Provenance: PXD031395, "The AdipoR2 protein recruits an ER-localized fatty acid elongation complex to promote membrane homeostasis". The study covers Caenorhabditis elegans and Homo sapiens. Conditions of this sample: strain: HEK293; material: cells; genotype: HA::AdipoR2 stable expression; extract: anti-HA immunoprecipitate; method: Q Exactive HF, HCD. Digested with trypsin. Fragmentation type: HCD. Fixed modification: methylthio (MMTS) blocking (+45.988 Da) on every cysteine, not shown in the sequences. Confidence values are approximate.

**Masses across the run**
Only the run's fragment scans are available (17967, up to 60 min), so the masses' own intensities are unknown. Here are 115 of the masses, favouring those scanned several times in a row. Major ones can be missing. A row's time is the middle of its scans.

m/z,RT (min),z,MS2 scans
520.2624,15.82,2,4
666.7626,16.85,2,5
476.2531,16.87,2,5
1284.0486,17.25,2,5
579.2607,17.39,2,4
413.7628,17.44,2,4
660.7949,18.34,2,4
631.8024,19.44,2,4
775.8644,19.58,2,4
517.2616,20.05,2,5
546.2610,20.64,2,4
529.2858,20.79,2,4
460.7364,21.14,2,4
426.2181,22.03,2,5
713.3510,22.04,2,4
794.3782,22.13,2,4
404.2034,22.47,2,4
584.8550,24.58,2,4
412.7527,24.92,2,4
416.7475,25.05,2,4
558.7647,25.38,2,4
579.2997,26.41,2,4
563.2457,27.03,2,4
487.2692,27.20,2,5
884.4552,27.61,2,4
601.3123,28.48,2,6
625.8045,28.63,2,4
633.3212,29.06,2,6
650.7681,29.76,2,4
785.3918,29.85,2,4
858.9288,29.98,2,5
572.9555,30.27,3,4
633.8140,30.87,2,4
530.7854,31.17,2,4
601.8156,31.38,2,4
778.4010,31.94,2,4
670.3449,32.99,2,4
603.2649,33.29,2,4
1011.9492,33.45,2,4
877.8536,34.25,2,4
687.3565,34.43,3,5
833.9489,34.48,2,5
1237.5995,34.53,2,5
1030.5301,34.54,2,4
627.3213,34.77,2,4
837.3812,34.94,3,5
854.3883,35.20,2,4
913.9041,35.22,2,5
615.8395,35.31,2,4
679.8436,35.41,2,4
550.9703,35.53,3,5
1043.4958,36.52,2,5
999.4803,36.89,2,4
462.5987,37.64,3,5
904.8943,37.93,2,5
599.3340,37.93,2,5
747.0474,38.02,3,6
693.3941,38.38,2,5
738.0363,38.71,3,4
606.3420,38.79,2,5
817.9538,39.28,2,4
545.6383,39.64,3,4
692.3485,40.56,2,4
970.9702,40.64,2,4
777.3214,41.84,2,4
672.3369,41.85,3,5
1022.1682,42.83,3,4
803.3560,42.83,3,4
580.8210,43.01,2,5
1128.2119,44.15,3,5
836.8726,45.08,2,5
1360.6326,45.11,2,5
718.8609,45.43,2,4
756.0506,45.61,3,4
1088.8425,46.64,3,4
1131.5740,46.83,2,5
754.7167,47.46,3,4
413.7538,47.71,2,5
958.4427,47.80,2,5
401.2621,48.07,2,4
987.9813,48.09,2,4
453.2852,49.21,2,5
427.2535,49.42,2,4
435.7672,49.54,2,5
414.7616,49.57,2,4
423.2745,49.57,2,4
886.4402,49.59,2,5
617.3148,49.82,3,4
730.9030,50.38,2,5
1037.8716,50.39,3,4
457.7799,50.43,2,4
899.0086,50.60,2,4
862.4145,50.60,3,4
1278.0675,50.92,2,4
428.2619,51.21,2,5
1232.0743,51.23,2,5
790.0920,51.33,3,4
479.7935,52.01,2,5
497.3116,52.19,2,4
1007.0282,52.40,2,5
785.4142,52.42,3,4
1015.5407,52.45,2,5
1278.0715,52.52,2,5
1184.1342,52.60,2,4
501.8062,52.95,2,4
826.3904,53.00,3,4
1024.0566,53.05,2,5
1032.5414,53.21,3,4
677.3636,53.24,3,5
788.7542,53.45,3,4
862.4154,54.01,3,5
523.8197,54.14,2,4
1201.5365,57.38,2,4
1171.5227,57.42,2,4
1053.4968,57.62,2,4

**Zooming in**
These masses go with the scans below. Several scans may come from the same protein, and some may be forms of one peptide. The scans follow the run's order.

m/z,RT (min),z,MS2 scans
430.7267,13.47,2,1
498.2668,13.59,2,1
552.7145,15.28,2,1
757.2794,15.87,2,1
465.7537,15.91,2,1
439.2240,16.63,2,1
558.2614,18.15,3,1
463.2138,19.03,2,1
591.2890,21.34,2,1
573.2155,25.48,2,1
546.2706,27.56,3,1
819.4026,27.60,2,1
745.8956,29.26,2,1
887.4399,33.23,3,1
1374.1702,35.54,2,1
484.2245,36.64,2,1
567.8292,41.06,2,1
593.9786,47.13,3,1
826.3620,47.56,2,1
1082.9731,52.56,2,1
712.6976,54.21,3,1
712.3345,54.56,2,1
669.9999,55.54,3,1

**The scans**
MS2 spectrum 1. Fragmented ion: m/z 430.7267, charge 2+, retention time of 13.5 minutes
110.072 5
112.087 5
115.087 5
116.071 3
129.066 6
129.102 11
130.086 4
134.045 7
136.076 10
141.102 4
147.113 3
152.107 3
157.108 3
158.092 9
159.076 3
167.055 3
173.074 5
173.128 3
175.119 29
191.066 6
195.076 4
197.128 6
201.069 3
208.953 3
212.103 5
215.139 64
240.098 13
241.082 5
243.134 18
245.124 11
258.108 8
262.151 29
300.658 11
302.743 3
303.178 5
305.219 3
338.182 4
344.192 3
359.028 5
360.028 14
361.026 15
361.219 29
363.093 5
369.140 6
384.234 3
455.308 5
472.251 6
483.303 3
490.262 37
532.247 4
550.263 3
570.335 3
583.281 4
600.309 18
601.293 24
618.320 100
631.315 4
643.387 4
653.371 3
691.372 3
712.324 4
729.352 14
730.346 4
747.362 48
Ions assigned:
y(1) 175.119
y(2) 262.151
y(3) 361.219
y(4) 490.262
y(5) 618.320
y(6) 747.362
b(2) 243.134
y(1)-H2O 157.108
y(1)-NH3 158.092
y(2)-NH3 245.124
y(3)-NH3 344.192
y(4)-H2O 472.251
y(5)-H2O 600.309
y(5)-NH3 601.293
y(5)-H2O++ 300.658
y(6)-H2O 729.352
a(2) 215.139
int EQ-H2O 240.098
int EQ 258.108
R-NH3 immonium 112.087
Rank 1: LEQEVSR (confidence 90%)

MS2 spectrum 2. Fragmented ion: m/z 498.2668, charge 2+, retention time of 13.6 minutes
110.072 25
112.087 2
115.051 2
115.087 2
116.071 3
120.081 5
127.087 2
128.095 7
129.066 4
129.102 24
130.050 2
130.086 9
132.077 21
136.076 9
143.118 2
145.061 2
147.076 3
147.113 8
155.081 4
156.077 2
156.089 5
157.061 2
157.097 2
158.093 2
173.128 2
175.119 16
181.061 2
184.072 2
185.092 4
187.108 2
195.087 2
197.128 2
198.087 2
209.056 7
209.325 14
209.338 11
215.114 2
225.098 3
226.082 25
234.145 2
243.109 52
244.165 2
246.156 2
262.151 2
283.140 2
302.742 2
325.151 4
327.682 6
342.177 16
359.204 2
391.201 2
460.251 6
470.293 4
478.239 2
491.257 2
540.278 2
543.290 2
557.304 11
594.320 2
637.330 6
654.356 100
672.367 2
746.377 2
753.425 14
Ions assigned:
y(1) 175.119
y(4) 460.251
y(5) 557.304
y(6) 654.356
y(6)++ 327.682
y(7) 753.425
b(2) 243.109
b(3) 342.177
y(1)-NH3 158.093
y(5)-NH3 540.278
y(6)-NH3 637.330
b(2)-H2O 225.098
b(2)-NH3 226.082
b(3)-NH3 325.151
a(2) 215.114
int PS-CO 157.097
int PS 185.092
int VP 197.128
R-NH3 immonium 112.087
Rank 1: NQVPPPSTR (confidence 99%)
Protein: Dermokine (DMKN, Q6E0U4)

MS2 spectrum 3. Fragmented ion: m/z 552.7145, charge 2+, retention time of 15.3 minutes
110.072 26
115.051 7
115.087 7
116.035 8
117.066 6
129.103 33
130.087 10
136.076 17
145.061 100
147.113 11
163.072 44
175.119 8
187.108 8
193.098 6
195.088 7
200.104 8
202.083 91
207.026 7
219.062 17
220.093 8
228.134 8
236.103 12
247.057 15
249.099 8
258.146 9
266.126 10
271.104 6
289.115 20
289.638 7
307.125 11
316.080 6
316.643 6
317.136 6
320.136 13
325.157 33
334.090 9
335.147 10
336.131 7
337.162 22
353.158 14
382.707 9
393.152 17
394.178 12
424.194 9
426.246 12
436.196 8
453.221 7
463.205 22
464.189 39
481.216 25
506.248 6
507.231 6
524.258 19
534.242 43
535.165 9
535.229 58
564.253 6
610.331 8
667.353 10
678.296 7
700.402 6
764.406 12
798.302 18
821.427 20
Ions assigned:
y(2) 163.072
y(3) 220.093
y(4) 307.125
b(3) 353.158
b(5) 481.216
b(7)++ 325.157
b(8) 798.302
y(2)-H2O 145.061
y(3)-H2O 202.083
y(4)-H2O 289.115
y(6)-H2O 535.165
b(3)-H2O 335.147
b(3)-NH3 336.131
b(4)-NH3 393.152
b(5)-H2O 463.205
b(5)-NH3 464.189
b(6)-H2O 534.242
b(6)-NH3 535.229
b(7)-NH3++ 316.643
a(5) 453.221
int GG 115.051
int HG 195.088
int GAA 200.104
int PC-CO 219.062
int PC 247.057
int HGA 266.126
int PCS-H2O 316.080
int PCS 334.090
int HGAA 337.162
H immonium 110.072
Rank 1: QSHGAAPCSGGS (confidence 99%)
Protein: Protein S100-A7 (S100A7, P31151) (or a close relative)

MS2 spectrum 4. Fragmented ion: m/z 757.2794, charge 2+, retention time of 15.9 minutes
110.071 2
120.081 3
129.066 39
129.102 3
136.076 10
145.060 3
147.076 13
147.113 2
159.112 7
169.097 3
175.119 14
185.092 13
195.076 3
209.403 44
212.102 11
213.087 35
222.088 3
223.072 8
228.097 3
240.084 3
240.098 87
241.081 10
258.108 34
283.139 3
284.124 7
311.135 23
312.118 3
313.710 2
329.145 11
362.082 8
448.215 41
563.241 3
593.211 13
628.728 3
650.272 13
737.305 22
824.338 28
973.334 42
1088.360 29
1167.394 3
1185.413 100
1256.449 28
Ions assigned:
y(1) 175.119
y(4) 448.215
y(5) 563.241
y(6) 650.272
y(7) 737.305
y(8) 824.338
y(9) 973.334
y(10) 1088.360
y(11) 1185.413
y(11)++ 593.211
y(12) 1256.449
y(12)++ 628.728
b(2) 258.108
b(3) 329.145
y(11)-H2O 1167.394
b(2)-H2O 240.098
b(2)-NH3 241.081
b(3)-H2O 311.135
b(3)-NH3 312.118
int GS 145.060
int AP 169.097
int PD-CO 185.092
int PD 213.087
int APD 284.124
int PDC 362.082
Rank 1: EQAPDCSSSDGSER (confidence 99%)
Protein: Enhancer of filamentation 1 (NEDD9, Q14511)

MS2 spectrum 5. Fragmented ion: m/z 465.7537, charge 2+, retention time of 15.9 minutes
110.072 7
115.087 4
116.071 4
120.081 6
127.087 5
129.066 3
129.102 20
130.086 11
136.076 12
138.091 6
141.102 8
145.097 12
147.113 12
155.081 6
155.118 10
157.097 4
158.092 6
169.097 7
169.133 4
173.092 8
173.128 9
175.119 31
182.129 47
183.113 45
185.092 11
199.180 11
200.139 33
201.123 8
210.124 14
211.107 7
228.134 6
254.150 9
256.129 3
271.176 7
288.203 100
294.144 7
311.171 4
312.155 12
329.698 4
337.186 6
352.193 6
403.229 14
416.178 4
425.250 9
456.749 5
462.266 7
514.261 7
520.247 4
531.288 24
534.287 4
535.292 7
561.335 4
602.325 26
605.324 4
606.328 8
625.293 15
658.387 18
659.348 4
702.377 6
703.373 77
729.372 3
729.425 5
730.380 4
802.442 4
Ions assigned:
y(1) 175.119
y(2) 288.203
y(3) 403.229
y(4) 531.288
y(5) 602.325
y(6) 703.373
y(6)++ 352.193
y(7) 802.442
b(2) 228.134
y(1)-NH3 158.092
y(2)-NH3 271.176
y(4)-NH3 514.261
b(2)-H2O 210.124
b(2)-NH3 211.107
b(3)-H2O 311.171
b(3)-NH3 312.155
b(6)-H2O 625.293
a(2) 200.139
precursor-H2O++ 456.749
int TA-CO 145.097
int TA-H2O 155.081
int TA 173.092
int VT-CO 173.128
int VT-H2O 183.113
int VT 201.123
int TAQD 416.178
Rank 1: QVTAQDIR (confidence 99%)
Protein: Enhancer of filamentation 1 (NEDD9, Q14511)

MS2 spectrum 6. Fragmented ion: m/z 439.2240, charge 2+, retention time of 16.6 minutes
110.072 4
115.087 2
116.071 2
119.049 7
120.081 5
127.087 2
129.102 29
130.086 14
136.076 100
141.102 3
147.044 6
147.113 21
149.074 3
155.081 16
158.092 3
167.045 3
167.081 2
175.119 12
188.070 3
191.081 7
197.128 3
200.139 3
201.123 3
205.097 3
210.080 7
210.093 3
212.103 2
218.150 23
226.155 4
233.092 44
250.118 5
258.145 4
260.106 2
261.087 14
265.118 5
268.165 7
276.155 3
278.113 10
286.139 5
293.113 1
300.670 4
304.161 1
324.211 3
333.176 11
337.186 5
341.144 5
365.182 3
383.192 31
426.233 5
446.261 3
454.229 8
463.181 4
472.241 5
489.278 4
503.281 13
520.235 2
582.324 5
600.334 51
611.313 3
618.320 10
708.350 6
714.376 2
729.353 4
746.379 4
Ions assigned:
y(1) 147.113
y(2) 218.150
y(3) 333.176
y(4) 446.261
y(5) 503.281
y(6) 600.334
y(6)++ 300.670
y(7) 714.376
b(2) 278.113
y(1)-H2O 129.102
y(1)-NH3 130.086
y(2)-H2O 200.139
y(2)-NH3 201.123
y(6)-H2O 582.324
b(2)-H2O 260.106
b(2)-NH3 261.087
a(2) 250.118
int PG-CO 127.087
int PG 155.081
int NP 212.103
int PGL 268.165
int GLD 286.139
int PGLD 383.192
int PGLDA 454.229
Y immonium 136.076
Rank 1: YNPGLDAK (confidence 99%)
Protein: Short-chain dehydrogenase/reductase family 9C member 7 (SDR9C7, Q8NEX9)

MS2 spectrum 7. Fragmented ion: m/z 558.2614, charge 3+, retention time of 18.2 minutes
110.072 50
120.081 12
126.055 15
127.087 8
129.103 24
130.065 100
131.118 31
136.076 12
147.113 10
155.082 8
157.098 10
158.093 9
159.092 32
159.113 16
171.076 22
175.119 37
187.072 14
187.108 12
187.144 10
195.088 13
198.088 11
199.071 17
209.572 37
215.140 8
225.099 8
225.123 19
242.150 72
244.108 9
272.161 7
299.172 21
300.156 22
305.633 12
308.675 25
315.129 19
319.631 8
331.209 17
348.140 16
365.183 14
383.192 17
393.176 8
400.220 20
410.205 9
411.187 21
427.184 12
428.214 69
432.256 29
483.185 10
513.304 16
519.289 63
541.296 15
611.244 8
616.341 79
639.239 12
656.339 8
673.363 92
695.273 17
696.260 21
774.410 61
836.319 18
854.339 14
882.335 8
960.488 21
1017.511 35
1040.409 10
Ions assigned:
y(1) 175.119
y(3) 331.209
y(4) 432.256
y(5) 519.289
y(6) 616.341
y(6)++ 308.675
y(7) 673.363
y(8) 774.410
y(9) 960.488
y(10) 1017.511
y(1)-NH3 158.093
y(7)-NH3 656.339
b(2)-H2O 198.088
b(2)-NH3 199.071
b(6)-NH3 639.239
b(6)-H2O++ 319.631
b(7)-H2O 695.273
b(7)-NH3 696.260
b(7)-H2O++ 348.140
b(8)-NH3 882.335
b(10)-NH3 1040.409
int GP-CO 127.087
int GV-CO 129.103
int GP 155.082
int GV 157.098
int HG 195.088
int SH 225.099
int GW 244.108
H immonium 110.072
W immonium 159.092
Rank 1: QSESSHGWTGPSTGVR (confidence 99%)
Protein: Filaggrin (FLG, P20930), a common contaminant

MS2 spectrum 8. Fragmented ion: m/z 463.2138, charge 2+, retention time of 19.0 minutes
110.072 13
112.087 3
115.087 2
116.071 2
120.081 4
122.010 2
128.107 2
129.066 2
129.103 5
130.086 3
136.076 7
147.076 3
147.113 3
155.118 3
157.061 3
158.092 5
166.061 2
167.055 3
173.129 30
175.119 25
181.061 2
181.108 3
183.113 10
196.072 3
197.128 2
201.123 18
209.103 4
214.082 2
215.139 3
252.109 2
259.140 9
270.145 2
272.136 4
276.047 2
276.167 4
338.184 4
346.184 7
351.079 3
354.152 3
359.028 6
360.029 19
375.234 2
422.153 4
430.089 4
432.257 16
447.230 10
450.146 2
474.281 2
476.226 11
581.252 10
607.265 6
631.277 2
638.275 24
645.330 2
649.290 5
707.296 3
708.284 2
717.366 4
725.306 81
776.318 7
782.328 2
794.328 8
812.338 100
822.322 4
Ions assigned:
y(1) 175.119
y(2) 276.167
y(3) 375.234
y(4) 432.257
y(5) 581.252
y(6) 638.275
y(7) 725.306
y(8) 812.338
b(2) 201.123
y(1)-NH3 158.092
y(2)-NH3 259.140
y(7)-H2O 707.296
y(7)-NH3 708.284
y(7)-H2O++ 354.152
y(8)-H2O 794.328
b(2)-H2O 183.113
b(3)-H2O 270.145
a(2) 173.129
int SGCG 351.079
R-NH3 immonium 112.087
Rank 1: ISSGCGVTR (confidence 99%)
Protein: Keratin, type II cuticular Hb5 (KRT85, P78386) (or a close relative), a common contaminant

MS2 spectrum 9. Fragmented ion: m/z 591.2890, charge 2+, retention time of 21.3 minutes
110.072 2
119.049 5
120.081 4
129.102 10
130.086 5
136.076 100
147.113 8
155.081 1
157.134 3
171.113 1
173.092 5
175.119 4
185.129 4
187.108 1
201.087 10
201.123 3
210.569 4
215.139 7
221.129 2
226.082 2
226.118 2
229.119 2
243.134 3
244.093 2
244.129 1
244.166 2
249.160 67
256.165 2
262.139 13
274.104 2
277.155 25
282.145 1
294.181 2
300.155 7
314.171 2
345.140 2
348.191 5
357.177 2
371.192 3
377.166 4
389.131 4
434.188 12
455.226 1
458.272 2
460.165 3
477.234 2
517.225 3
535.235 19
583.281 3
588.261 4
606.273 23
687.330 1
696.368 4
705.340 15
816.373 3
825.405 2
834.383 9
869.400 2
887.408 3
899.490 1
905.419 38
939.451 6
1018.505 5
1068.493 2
Ions assigned:
y(1) 147.113
y(2) 262.139
y(3) 377.166
y(4) 434.188
y(5) 535.235
y(6) 606.273
y(7) 705.340
y(8) 834.383
y(9) 905.419
y(10) 1018.505
b(2) 277.155
b(3) 348.191
b(4) 477.234
y(1)-H2O 129.102
y(1)-NH3 130.086
y(2)-H2O 244.129
y(5)-H2O 517.225
y(6)-H2O 588.261
y(7)-H2O 687.330
y(8)-H2O 816.373
y(9)-H2O 887.408
a(2) 249.160
int AT-H2O 155.081
int LA-CO 157.134
int VA 171.113
int AT 173.092
int LA 185.129
int AE 201.087
int EV-CO 201.123
int EV 229.119
int TGD 274.104
int AEV-H2O 282.145
int AEV 300.155
int LAE 314.171
int ATGD 345.140
int AEVA 371.192
int TGDD 389.131
Y immonium 136.076
Rank 1: YLAEVATGDDK (confidence 99%)
Protein: 14-3-3 protein sigma (SFN, P31947)

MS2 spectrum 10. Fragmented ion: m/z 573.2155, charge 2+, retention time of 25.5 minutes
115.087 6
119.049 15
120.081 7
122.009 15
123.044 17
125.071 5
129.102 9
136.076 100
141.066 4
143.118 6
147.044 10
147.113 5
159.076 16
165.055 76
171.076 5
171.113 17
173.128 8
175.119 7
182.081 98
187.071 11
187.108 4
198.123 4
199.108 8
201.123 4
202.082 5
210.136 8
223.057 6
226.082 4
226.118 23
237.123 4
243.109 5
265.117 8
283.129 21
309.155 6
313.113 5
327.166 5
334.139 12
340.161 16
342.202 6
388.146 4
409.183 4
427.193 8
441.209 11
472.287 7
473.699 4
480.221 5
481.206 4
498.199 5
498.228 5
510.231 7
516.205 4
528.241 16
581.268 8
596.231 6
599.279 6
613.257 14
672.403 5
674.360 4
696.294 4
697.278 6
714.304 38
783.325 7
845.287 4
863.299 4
Ions assigned:
y(1) 182.081
y(2) 283.129
b(2) 199.108
b(3) 327.166
b(4) 441.209
b(5) 528.241
b(6) 599.279
b(7) 714.304
b(8) 863.299
y(2)-H2O 265.117
b(3)-H2O 309.155
b(5)-H2O 510.231
b(6)-H2O 581.268
b(7)-H2O 696.294
b(7)-NH3 697.278
b(8)-H2O 845.287
a(2) 171.113
int SA-H2O 141.066
int SA 159.076
int AD 187.071
int PQ-CO 198.123
int NS 202.082
int PQ 226.118
int QN 243.109
int PQN 340.161
int NSAD 388.146
int PQNS 427.193
int PQNSA 498.228
int PQNSAD 613.257
Y immonium 136.076
Rank 1: TPQNSADCTY (confidence 98%)

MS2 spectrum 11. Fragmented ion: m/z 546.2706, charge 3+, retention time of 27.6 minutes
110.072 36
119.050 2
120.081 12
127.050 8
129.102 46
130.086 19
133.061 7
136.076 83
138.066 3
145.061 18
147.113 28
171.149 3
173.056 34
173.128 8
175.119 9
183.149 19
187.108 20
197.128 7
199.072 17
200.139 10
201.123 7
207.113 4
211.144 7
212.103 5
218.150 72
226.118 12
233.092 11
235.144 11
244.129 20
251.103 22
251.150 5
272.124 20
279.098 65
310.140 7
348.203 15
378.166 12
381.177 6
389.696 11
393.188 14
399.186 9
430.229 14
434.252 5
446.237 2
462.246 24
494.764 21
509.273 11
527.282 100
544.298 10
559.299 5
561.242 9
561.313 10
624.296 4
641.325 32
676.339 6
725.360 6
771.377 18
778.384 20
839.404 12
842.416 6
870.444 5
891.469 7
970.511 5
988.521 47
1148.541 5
Ions assigned:
y(1) 147.113
y(2) 218.150
y(4) 430.229
y(5) 527.282
y(6) 641.325
y(7) 778.384
y(7)++ 389.696
y(8) 891.469
y(8)++ 446.237
y(9) 988.521
y(9)++ 494.764
y(10)++ 544.298
b(2) 173.056
b(3) 272.124
y(1)-H2O 129.102
y(1)-NH3 130.086
y(2)-H2O 200.139
y(2)-NH3 201.123
y(5)-H2O 509.273
y(6)-NH3 624.296
y(9)-H2O 970.511
a(2) 145.061
a(3) 244.129
int PL-CO 183.149
int VP 197.128
int PL 211.144
int NP 212.103
int YD-CO 251.103
int LH 251.150
int YD 279.098
int PPD 310.140
int PLH 348.203
int VYD 378.166
int PPDA 381.177
int PLHN 462.246
int PLHNP 559.299
H immonium 110.072
Y immonium 136.076
Rank 1: DGVYDVPLHNPPDAK (confidence 99%)
Protein: Enhancer of filamentation 1 (NEDD9, Q14511)

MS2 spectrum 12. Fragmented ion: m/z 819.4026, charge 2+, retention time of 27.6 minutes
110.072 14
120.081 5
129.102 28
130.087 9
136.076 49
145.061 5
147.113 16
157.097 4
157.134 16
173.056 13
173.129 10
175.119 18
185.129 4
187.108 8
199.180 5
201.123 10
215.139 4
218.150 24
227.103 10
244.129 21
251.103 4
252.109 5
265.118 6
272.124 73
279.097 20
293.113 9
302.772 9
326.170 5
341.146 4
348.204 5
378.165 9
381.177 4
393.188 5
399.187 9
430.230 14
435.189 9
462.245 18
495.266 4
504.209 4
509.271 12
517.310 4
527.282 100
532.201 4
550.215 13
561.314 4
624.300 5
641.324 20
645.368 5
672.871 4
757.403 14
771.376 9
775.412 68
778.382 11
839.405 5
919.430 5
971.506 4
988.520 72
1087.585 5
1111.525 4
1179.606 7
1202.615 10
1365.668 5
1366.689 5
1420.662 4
Ions assigned:
y(1) 147.113
y(2) 218.150
y(4) 430.230
y(5) 527.282
y(6) 641.324
y(7) 778.382
y(9) 988.520
y(10) 1087.585
y(11) 1202.615
y(12) 1365.668
b(2) 173.056
b(3) 272.124
b(4) 435.189
b(5) 550.215
y(1)-H2O 129.102
y(1)-NH3 130.087
y(2)-NH3 201.123
y(5)-H2O 509.271
y(6)-NH3 624.300
b(5)-H2O 532.201
a(2) 145.061
a(3) 244.129
int GV 157.097
int YD-CO 251.103
int HN 252.109
int YD 279.097
int PLH 348.204
int VYD 378.165
int PPDA 381.177
int PLHN 462.245
H immonium 110.072
Y immonium 136.076
Rank 1: DGVYDVPLHNPPDAK selected as M+1 (confidence 99%)
Protein: Enhancer of filamentation 1 (NEDD9, Q14511)

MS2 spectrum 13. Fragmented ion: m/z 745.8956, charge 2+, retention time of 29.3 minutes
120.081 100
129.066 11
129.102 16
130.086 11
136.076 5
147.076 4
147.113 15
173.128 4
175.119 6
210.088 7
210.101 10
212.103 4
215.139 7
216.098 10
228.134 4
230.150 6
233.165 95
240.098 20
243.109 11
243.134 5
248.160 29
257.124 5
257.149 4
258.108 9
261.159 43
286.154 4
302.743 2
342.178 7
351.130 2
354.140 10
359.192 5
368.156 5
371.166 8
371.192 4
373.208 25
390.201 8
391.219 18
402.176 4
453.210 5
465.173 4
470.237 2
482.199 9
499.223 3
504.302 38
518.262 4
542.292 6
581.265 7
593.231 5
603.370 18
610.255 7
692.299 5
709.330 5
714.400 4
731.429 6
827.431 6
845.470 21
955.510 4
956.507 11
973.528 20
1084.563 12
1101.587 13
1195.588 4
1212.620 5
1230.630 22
Ions assigned:
y(1) 147.113
y(2) 248.160
y(3) 391.219
y(4) 504.302
y(5) 603.370
y(6) 731.429
y(7) 845.470
y(8) 973.528
y(9) 1101.587
y(10) 1230.630
b(2) 261.159
b(3) 390.201
b(4) 518.262
y(1)-H2O 129.102
y(1)-NH3 130.086
y(2)-H2O 230.150
y(3)-H2O 373.208
y(6)-NH3 714.400
y(8)-H2O 955.510
y(8)-NH3 956.507
y(9)-NH3 1084.563
y(9)-H2O++ 542.292
y(10)-H2O 1212.620
a(2) 233.165
int LE-CO 215.139
int QV 228.134
int EQ-H2O 240.098
int QN 243.109
int LE 243.134
int QQ 257.124
int LE[Methyl] 257.149
int EQ 258.108
int NQV 342.178
int QQN 371.166
int LEQ 371.192
int QNQV 470.237
int QQNQ 499.223
F immonium 120.081
Rank 1: FLEQQNQVLE[Methyl]TK (confidence 90%)
Protein: Keratin, type II cytoskeletal 73 (KRT73, Q86Y46) (or a close relative), a common contaminant

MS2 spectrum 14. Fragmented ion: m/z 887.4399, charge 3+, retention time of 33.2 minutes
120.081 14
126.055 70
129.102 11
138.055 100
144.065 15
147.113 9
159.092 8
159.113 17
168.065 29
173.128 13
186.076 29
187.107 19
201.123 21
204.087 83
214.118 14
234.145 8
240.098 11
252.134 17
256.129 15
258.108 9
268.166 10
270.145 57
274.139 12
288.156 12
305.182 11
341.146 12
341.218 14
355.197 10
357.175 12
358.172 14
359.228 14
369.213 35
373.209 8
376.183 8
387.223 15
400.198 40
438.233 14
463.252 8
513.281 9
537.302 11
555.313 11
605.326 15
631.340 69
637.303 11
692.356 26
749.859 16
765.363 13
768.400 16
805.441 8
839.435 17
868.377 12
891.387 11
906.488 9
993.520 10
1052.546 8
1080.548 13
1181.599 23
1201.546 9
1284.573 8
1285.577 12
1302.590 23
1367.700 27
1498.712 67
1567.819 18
Ions assigned:
y(1) 147.113
y(4) 463.252
y(6) 631.340
y(7) 768.400
y(8) 839.435
y(10) 1052.546
y(11) 1201.546
y(12) 1302.590
y(14) 1498.712
y(14)++ 749.859
b(2) 201.123
b(3) 288.156
b(4) 387.223
y(1)-H2O 129.102
y(12)-H2O 1284.573
b(3)-H2O 270.145
b(4)-H2O 369.213
b(6)-H2O 555.313
a(2) 173.128
a(4) 359.228
int SSV-H2O 256.129
int SSV 274.139
int SSVV 373.209
y(12)-H2O iso1 1285.577
Rank 1: LSSVVSVTSSSQPVTCNVAHPATNTK (confidence 90%)

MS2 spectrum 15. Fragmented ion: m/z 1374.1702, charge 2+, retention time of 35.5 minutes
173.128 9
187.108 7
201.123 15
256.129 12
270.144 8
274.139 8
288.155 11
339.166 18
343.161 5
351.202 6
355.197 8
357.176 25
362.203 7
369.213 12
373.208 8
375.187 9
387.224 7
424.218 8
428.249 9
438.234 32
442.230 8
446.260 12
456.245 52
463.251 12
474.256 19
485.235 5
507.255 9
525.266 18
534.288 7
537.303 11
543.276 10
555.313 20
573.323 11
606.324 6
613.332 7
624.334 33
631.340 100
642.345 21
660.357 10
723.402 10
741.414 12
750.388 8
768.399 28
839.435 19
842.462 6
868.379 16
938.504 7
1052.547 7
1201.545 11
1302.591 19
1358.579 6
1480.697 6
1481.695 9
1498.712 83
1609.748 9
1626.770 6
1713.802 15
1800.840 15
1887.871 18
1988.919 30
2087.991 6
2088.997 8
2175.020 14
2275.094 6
Relative to scan 14, the neutral mass is about 87.03 Da heavier. Recurring here: that scan's y(4), y(6), y(7), y(8), y(10), y(11), y(12) and y(14). Shifted by that mass: that scan's b(2) to 288.155 (b(3) here), b(3) to 375.187 (b(4) here), b(4) to 474.256 (b(5) here).
Ions assigned:
y(3) 362.203
y(4) 463.251
y(5) 534.288
y(6) 631.340
y(7) 768.399
y(8) 839.435
y(9) 938.504
y(10) 1052.547
y(11) 1201.545
y(12) 1302.591
y(14) 1498.712
y(15) 1626.770
y(16) 1713.802
y(17) 1800.840
y(18) 1887.871
y(19) 1988.919
y(20) 2087.991
y(21) 2175.020
b(2) 201.123
b(3) 288.155
b(4) 375.187
b(5) 474.256
b(6) 573.323
b(7) 660.357
y(6)-H2O 613.332
y(7)-H2O 750.388
y(14)-H2O 1480.697
y(14)-NH3 1481.695
y(15)-NH3 1609.748
b(3)-H2O 270.144
b(4)-H2O 357.176
b(5)-H2O 456.245
b(6)-H2O 555.313
b(7)-H2O 642.345
b(8)-H2O 741.414
b(9)-H2O 842.462
a(2) 173.128
a(5) 446.260
int SV 187.108
int SSV-H2O 256.129
int SSV 274.139
int SSVV 373.208
int LSSV 387.224
int PATNT 485.235
y(20) iso1 2088.997
Rank 1: SLSSVVSVTSSSQPVTCNVAHPATNTK (confidence 99%)

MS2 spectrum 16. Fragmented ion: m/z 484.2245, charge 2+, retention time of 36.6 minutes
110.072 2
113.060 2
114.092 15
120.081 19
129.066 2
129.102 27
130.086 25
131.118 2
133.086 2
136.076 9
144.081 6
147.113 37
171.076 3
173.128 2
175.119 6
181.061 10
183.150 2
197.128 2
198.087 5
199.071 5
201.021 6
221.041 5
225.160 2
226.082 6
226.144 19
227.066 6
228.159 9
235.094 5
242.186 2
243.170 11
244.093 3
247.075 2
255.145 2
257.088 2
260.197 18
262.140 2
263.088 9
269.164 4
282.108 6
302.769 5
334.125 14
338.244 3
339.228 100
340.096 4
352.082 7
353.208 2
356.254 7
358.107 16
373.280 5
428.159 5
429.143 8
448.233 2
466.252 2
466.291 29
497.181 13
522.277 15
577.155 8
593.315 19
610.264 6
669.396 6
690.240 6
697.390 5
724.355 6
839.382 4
Ions assigned:
y(1) 147.113
y(2) 260.197
y(3) 373.280
y(4) 522.277
y(5) 593.315
y(6) 724.355
y(7) 839.382
b(2) 244.093
y(1)-H2O 129.102
y(1)-NH3 130.086
y(2)-H2O 242.186
y(2)-NH3 243.170
y(3)-NH3 356.254
b(2)-H2O 226.082
b(2)-NH3 227.066
b(3)-NH3 358.107
b(4)-H2O 428.159
b(4)-NH3 429.143
b(5)-H2O 577.155
b(6)-H2O 690.240
int ACL 334.125
int MAC 352.082
Rank 1: QDMACLLK (confidence 99%)
Protein: Keratin, type II cuticular Hb5 (KRT85, P78386) (or a close relative), a common contaminant

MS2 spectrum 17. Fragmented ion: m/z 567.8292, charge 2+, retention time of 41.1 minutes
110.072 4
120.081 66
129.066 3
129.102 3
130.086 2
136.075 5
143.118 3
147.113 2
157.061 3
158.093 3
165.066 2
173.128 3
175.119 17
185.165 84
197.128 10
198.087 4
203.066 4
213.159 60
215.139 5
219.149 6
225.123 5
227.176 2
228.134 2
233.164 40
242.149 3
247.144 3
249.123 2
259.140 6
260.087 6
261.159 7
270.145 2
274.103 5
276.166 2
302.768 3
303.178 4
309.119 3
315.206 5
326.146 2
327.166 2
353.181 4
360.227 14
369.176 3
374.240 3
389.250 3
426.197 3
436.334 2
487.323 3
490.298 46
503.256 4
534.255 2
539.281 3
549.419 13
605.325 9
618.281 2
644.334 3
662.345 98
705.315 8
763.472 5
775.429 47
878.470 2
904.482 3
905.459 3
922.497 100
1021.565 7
Ions assigned:
y(1) 175.119
y(2) 276.166
y(3) 389.250
y(4) 490.298
y(5) 605.325
y(6) 662.345
y(7) 775.429
y(8) 922.497
y(9) 1021.565
b(2) 213.159
b(3) 360.227
y(1)-NH3 158.093
y(2)-NH3 259.140
y(6)-H2O 644.334
y(8)-H2O 904.482
a(2) 185.165
int TL-H2O 197.128
int TL 215.139
int VF-CO 219.149
int FI-CO 233.164
int VF 247.144
int FI 261.159
int GDT 274.103
F immonium 120.081
Rank 1: LVFIGDTLTR (confidence 99%)
Protein: Enhancer of filamentation 1 (NEDD9, Q14511)

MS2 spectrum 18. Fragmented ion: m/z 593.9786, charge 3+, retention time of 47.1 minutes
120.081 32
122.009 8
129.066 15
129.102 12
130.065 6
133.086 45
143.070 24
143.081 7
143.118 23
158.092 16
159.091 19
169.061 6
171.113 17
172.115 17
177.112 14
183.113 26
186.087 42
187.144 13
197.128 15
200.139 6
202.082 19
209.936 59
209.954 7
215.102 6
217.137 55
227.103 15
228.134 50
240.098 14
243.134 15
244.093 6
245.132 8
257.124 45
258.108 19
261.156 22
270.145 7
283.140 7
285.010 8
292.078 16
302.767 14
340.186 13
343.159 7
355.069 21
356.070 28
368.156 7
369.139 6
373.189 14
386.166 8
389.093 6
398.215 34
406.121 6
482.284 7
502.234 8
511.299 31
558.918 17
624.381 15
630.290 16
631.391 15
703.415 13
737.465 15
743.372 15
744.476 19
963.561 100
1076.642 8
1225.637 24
Ions assigned:
y(2) 261.156
y(3) 398.215
y(4) 511.299
y(5) 624.381
y(6) 737.465
y(8) 963.561
y(8)++ 482.284
y(9) 1076.642
y(10) 1225.637
b(2) 129.066
b(3) 228.134
y(1)-H2O 129.102
a(3) 200.139
int ANA 257.124
int AAC 292.078
int LPE 340.186
int NAAC 406.121
int PELILH 703.415
Rank 1: GAVANAACLPELILHNK (confidence 99%)
Protein: Enhancer of filamentation 1 (NEDD9, Q14511)

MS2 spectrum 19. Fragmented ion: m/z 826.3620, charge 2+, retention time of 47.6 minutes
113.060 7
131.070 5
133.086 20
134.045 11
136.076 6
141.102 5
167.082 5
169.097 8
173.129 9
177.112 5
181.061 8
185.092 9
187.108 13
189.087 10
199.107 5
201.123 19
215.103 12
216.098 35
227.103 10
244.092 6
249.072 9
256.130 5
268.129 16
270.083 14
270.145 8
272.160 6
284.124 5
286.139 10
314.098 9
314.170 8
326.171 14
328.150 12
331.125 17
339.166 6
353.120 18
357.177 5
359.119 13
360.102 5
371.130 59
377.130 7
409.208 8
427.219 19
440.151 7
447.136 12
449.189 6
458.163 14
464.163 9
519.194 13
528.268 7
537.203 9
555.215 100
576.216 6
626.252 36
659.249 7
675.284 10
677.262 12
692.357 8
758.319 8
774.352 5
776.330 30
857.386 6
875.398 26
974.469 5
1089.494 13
Ions assigned:
y(1) 134.045
y(2) 249.072
y(3) 377.130
y(4) 464.163
b(2) 199.107
b(3) 328.150
b(4) 427.219
b(5) 528.268
b(6) 677.262
b(7) 776.330
b(8) 875.398
b(9) 974.469
b(10) 1089.494
y(3)-H2O 359.119
y(3)-NH3 360.102
y(4)-NH3 447.136
b(4)-H2O 409.208
b(6)-H2O 659.249
b(7)-H2O 758.319
b(8)-H2O 857.386
int VVD 314.170
int PEV 326.171
int SQD 331.125
int VTCV 449.189
int PEVTC 576.216
int PEVTCV 675.284
Rank 1: TPEVTCVVVDVSQDD (confidence 99%)

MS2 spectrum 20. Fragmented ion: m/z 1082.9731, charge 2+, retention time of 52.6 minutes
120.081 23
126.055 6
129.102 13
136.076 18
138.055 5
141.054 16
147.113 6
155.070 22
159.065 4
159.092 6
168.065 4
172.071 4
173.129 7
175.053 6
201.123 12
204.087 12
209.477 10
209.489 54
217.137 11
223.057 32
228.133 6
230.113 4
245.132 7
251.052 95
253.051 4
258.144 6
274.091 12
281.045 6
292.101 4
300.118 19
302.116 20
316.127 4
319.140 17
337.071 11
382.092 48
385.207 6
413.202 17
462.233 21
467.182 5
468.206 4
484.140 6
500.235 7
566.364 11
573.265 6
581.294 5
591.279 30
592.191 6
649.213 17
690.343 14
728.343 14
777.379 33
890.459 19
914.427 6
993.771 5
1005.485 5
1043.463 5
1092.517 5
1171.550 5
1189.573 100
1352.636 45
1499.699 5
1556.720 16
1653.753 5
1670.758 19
Ions assigned:
y(1) 147.113
y(3) 462.233
y(4) 591.279
y(5) 690.343
y(6) 777.379
y(7) 890.459
y(8) 1005.485
y(9) 1092.517
y(10) 1189.573
y(11) 1352.636
y(12) 1499.699
y(13) 1556.720
y(14) 1670.758
b(2) 251.052
b(3) 382.092
y(1)-H2O 129.102
y(2)-H2O 258.144
y(4)-H2O 573.265
y(10)-H2O 1171.550
y(14)-NH3 1653.753
b(5)-NH3 592.191
b(6)-NH3 649.213
a(2) 223.057
int NG 172.071
int IS-CO 173.129
int IS 201.123
int MI-CO 217.137
int IN 228.133
int MI 245.132
int CM-CO 253.051
int CM 281.045
int PSD 300.118
int EW 316.127
int NGF 319.140
int PSDI 413.202
int PSDIS 500.235
F immonium 120.081
Y immonium 136.076
W immonium 159.092
Rank 1: TCMINGFYPSDISVEWEK (confidence 99%)

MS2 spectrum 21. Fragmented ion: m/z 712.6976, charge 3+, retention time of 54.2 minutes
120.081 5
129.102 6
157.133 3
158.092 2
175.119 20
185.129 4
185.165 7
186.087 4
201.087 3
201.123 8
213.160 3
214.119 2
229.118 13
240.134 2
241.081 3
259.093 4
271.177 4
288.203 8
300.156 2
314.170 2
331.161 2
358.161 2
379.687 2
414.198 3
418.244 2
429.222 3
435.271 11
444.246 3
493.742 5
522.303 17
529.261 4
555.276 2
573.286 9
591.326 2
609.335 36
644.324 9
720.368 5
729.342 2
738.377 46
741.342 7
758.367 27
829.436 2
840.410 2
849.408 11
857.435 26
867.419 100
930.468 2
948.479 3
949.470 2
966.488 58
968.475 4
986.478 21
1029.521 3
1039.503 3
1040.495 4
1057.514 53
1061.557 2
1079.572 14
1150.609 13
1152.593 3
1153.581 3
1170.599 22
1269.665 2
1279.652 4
Ions assigned:
y(1) 175.119
y(2) 288.203
y(3) 435.271
y(4) 522.303
y(5) 609.335
y(6) 738.377
y(7) 867.419
y(8) 966.488
y(9) 1079.572
y(10) 1150.609
y(11) 1279.652
b(3) 331.161
b(4) 444.246
b(5) 573.286
b(6) 644.324
b(7) 758.367
b(7)++ 379.687
b(8) 857.435
b(8)++ 429.222
b(9) 986.478
b(9)++ 493.742
b(10) 1057.514
b(10)++ 529.261
b(11) 1170.599
b(12) 1269.665
y(1)-NH3 158.092
y(2)-NH3 271.177
y(3)-NH3 418.244
y(5)-H2O 591.326
y(6)-H2O 720.368
y(7)-H2O 849.408
y(8)-H2O 948.479
y(8)-NH3 949.470
y(9)-H2O 1061.557
b(5)-H2O 555.276
b(7)-NH3 741.342
b(8)-NH3 840.410
b(9)-H2O 968.475
b(10)-H2O 1039.503
b(10)-NH3 1040.495
b(11)-H2O 1152.593
b(11)-NH3 1153.581
a(8) 829.436
a(10) 1029.521
int AL-CO 157.133
int AL 185.129
int LV-CO 185.165
int AN 186.087
int EA 201.087
int DL-CO 201.123
int LV 213.160
int NV 214.119
int DL 229.118
int EE-H2O 241.081
int EE 259.093
int VEA 300.156
int LEA 314.170
int DLE 358.161
int EANV 414.198
F immonium 120.081
Rank 1: KSDLEANVEALVEESSFLR (confidence 99%)
Protein: Keratin, type II cuticular Hb5 (KRT85, P78386) (or a close relative), a common contaminant

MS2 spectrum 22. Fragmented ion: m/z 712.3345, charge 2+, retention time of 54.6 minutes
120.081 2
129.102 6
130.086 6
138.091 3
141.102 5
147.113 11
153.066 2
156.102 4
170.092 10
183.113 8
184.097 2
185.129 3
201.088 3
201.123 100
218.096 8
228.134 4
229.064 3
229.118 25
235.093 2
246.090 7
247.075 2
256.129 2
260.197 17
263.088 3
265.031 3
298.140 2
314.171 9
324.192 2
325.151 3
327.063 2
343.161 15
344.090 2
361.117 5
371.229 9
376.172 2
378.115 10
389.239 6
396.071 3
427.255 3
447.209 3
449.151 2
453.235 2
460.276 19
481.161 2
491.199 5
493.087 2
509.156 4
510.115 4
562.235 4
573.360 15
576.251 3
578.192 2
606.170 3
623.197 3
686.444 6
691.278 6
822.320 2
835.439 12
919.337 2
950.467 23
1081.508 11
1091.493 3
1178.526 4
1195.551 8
Ions assigned:
y(1) 147.113
y(2) 260.197
y(3) 389.239
y(4) 460.276
y(5) 573.360
y(6) 686.444
y(7) 835.439
y(8) 950.467
y(9) 1081.508
y(10) 1195.551
b(2) 229.118
b(3) 343.161
y(1)-H2O 129.102
y(1)-NH3 130.086
y(3)-H2O 371.229
y(10)-NH3 1178.526
b(3)-H2O 325.151
a(2) 201.123
int IA 185.129
int AE 201.088
int NM-CO 218.096
int LN 228.134
int CI-CO 235.093
int NM 246.090
int MD 247.075
int CI 263.088
int DC 265.031
int IAE 314.171
int NMD 361.117
int CII 376.172
int DCI 378.115
int MDC 396.071
int IIAE 427.255
int CIIA 447.209
int DCII 491.199
int MDCI 509.156
int NMDC 510.115
Rank 1: DLNMDCIIAEIK (confidence 99%)
Protein: Keratin, type II cuticular Hb5 (KRT85, P78386) (or a close relative), a common contaminant

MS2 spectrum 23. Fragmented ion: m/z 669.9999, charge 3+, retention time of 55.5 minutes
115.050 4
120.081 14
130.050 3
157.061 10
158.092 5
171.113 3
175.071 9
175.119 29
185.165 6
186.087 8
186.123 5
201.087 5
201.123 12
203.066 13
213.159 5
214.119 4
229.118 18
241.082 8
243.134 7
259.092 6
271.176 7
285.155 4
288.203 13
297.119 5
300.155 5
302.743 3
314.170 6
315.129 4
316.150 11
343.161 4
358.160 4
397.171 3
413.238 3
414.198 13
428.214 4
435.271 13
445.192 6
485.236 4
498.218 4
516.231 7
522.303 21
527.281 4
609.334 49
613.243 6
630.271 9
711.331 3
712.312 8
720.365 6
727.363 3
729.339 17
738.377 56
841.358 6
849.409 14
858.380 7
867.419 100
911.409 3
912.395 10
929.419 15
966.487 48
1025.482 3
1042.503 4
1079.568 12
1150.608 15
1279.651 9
Relative to scan 21, this peptide measures about 128.09 Da lighter. Shared peaks include that scan's y(4), y(5), y(6), y(7), y(8), y(9), y(10) and y(11). Moved by the same mass: scan 21's b(3) to 203.066 (b(2) here), b(4) to 316.150 (b(3) here), b(5) to 445.192 (b(4) here), b(6) to 516.231 (b(5) here), b(7) to 630.271 (b(6) here).
Ions assigned:
y(1) 175.119
y(2) 288.203
y(3) 435.271
y(4) 522.303
y(5) 609.334
y(6) 738.377
y(7) 867.419
y(8) 966.487
y(9) 1079.568
y(10) 1150.608
y(11) 1279.651
b(2) 203.066
b(3) 316.150
b(4) 445.192
b(5) 516.231
b(6) 630.271
b(7) 729.339
b(8) 858.380
b(9) 929.419
b(10) 1042.503
y(1)-NH3 158.092
y(2)-NH3 271.176
y(6)-H2O 720.365
y(7)-H2O 849.409
b(5)-H2O 498.218
b(6)-NH3 613.243
b(7)-H2O 711.331
b(7)-NH3 712.312
b(8)-NH3 841.358
b(9)-H2O 911.409
b(9)-NH3 912.395
b(10)-NH3 1025.482
a(2) 175.071
int LV-CO 185.165
int AN 186.087
int NV-CO 186.123
int EA 201.087
int DL-CO 201.123
int LV 213.159
int NV 214.119
int DL 229.118
int EE-H2O 241.082
int LE 243.134
int EE 259.092
int ANV 285.155
int EAN-H2O 297.119
int VEA 300.155
int LEA 314.170
int EAN 315.129
int NVE 343.161
int DLE 358.160
int VEAL 413.238
int EANV 414.198
int LEAN 428.214
F immonium 120.081
Rank 1: SDLEANVEALVEESSFLR (confidence 99%)
Protein: Keratin, type II cuticular Hb5 (KRT85, P78386) (or a close relative), a common contaminant

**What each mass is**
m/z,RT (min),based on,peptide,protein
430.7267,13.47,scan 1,LEQEVSR,-
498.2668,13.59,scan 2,NQVPPPSTR,DMKN
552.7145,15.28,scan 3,QSHGAAPCSGGS,S100A7 (or a close relative)
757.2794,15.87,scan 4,EQAPDCSSSDGSER,NEDD9
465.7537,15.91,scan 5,QVTAQDIR,NEDD9
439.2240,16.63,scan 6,YNPGLDAK,SDR9C7
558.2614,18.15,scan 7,QSESSHGWTGPSTGVR,"FLG, a contaminant"
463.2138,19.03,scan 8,ISSGCGVTR,"KRT85 (or a close relative), a contaminant"
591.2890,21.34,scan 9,YLAEVATGDDK,SFN
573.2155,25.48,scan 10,TPQNSADCTY,-
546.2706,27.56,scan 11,DGVYDVPLHNPPDAK,NEDD9
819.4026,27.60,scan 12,DGVYDVPLHNPPDAK selected as M+1,NEDD9
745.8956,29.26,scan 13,FLEQQNQVLE[Methyl]TK,"KRT73 (or a close relative), a contaminant"
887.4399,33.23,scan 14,LSSVVSVTSSSQPVTCNVAHPATNTK,-
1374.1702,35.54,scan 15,SLSSVVSVTSSSQPVTCNVAHPATNTK,-
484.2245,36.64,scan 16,QDMACLLK,"KRT85 (or a close relative), a contaminant"
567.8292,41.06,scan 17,LVFIGDTLTR,NEDD9
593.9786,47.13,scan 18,GAVANAACLPELILHNK,NEDD9
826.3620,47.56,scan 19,TPEVTCVVVDVSQDD,-
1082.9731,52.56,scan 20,TCMINGFYPSDISVEWEK,-
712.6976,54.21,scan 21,KSDLEANVEALVEESSFLR,"KRT85 (or a close relative), a contaminant"
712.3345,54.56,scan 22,DLNMDCIIAEIK,"KRT85 (or a close relative), a contaminant"
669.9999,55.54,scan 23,SDLEANVEALVEESSFLR,"KRT85 (or a close relative), a contaminant"

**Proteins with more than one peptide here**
- Scans 4, 5, 11, 12, 17 and 18: 5 peptides of Enhancer of filamentation 1 (NEDD9, Q14511). These scans cover residues 342-356, 468-484, 610-623 and 756-773 of its 834 residues.
- Scans 8, 16, 21, 22 and 23: 5 peptides of Keratin, type II cuticular Hb5 (KRT85, P78386), a common contaminant. These scans cover residues 8-16, 239-257, 285-296 and 397-404 of its 507 residues. 2 of the peptides could also come from a close relative.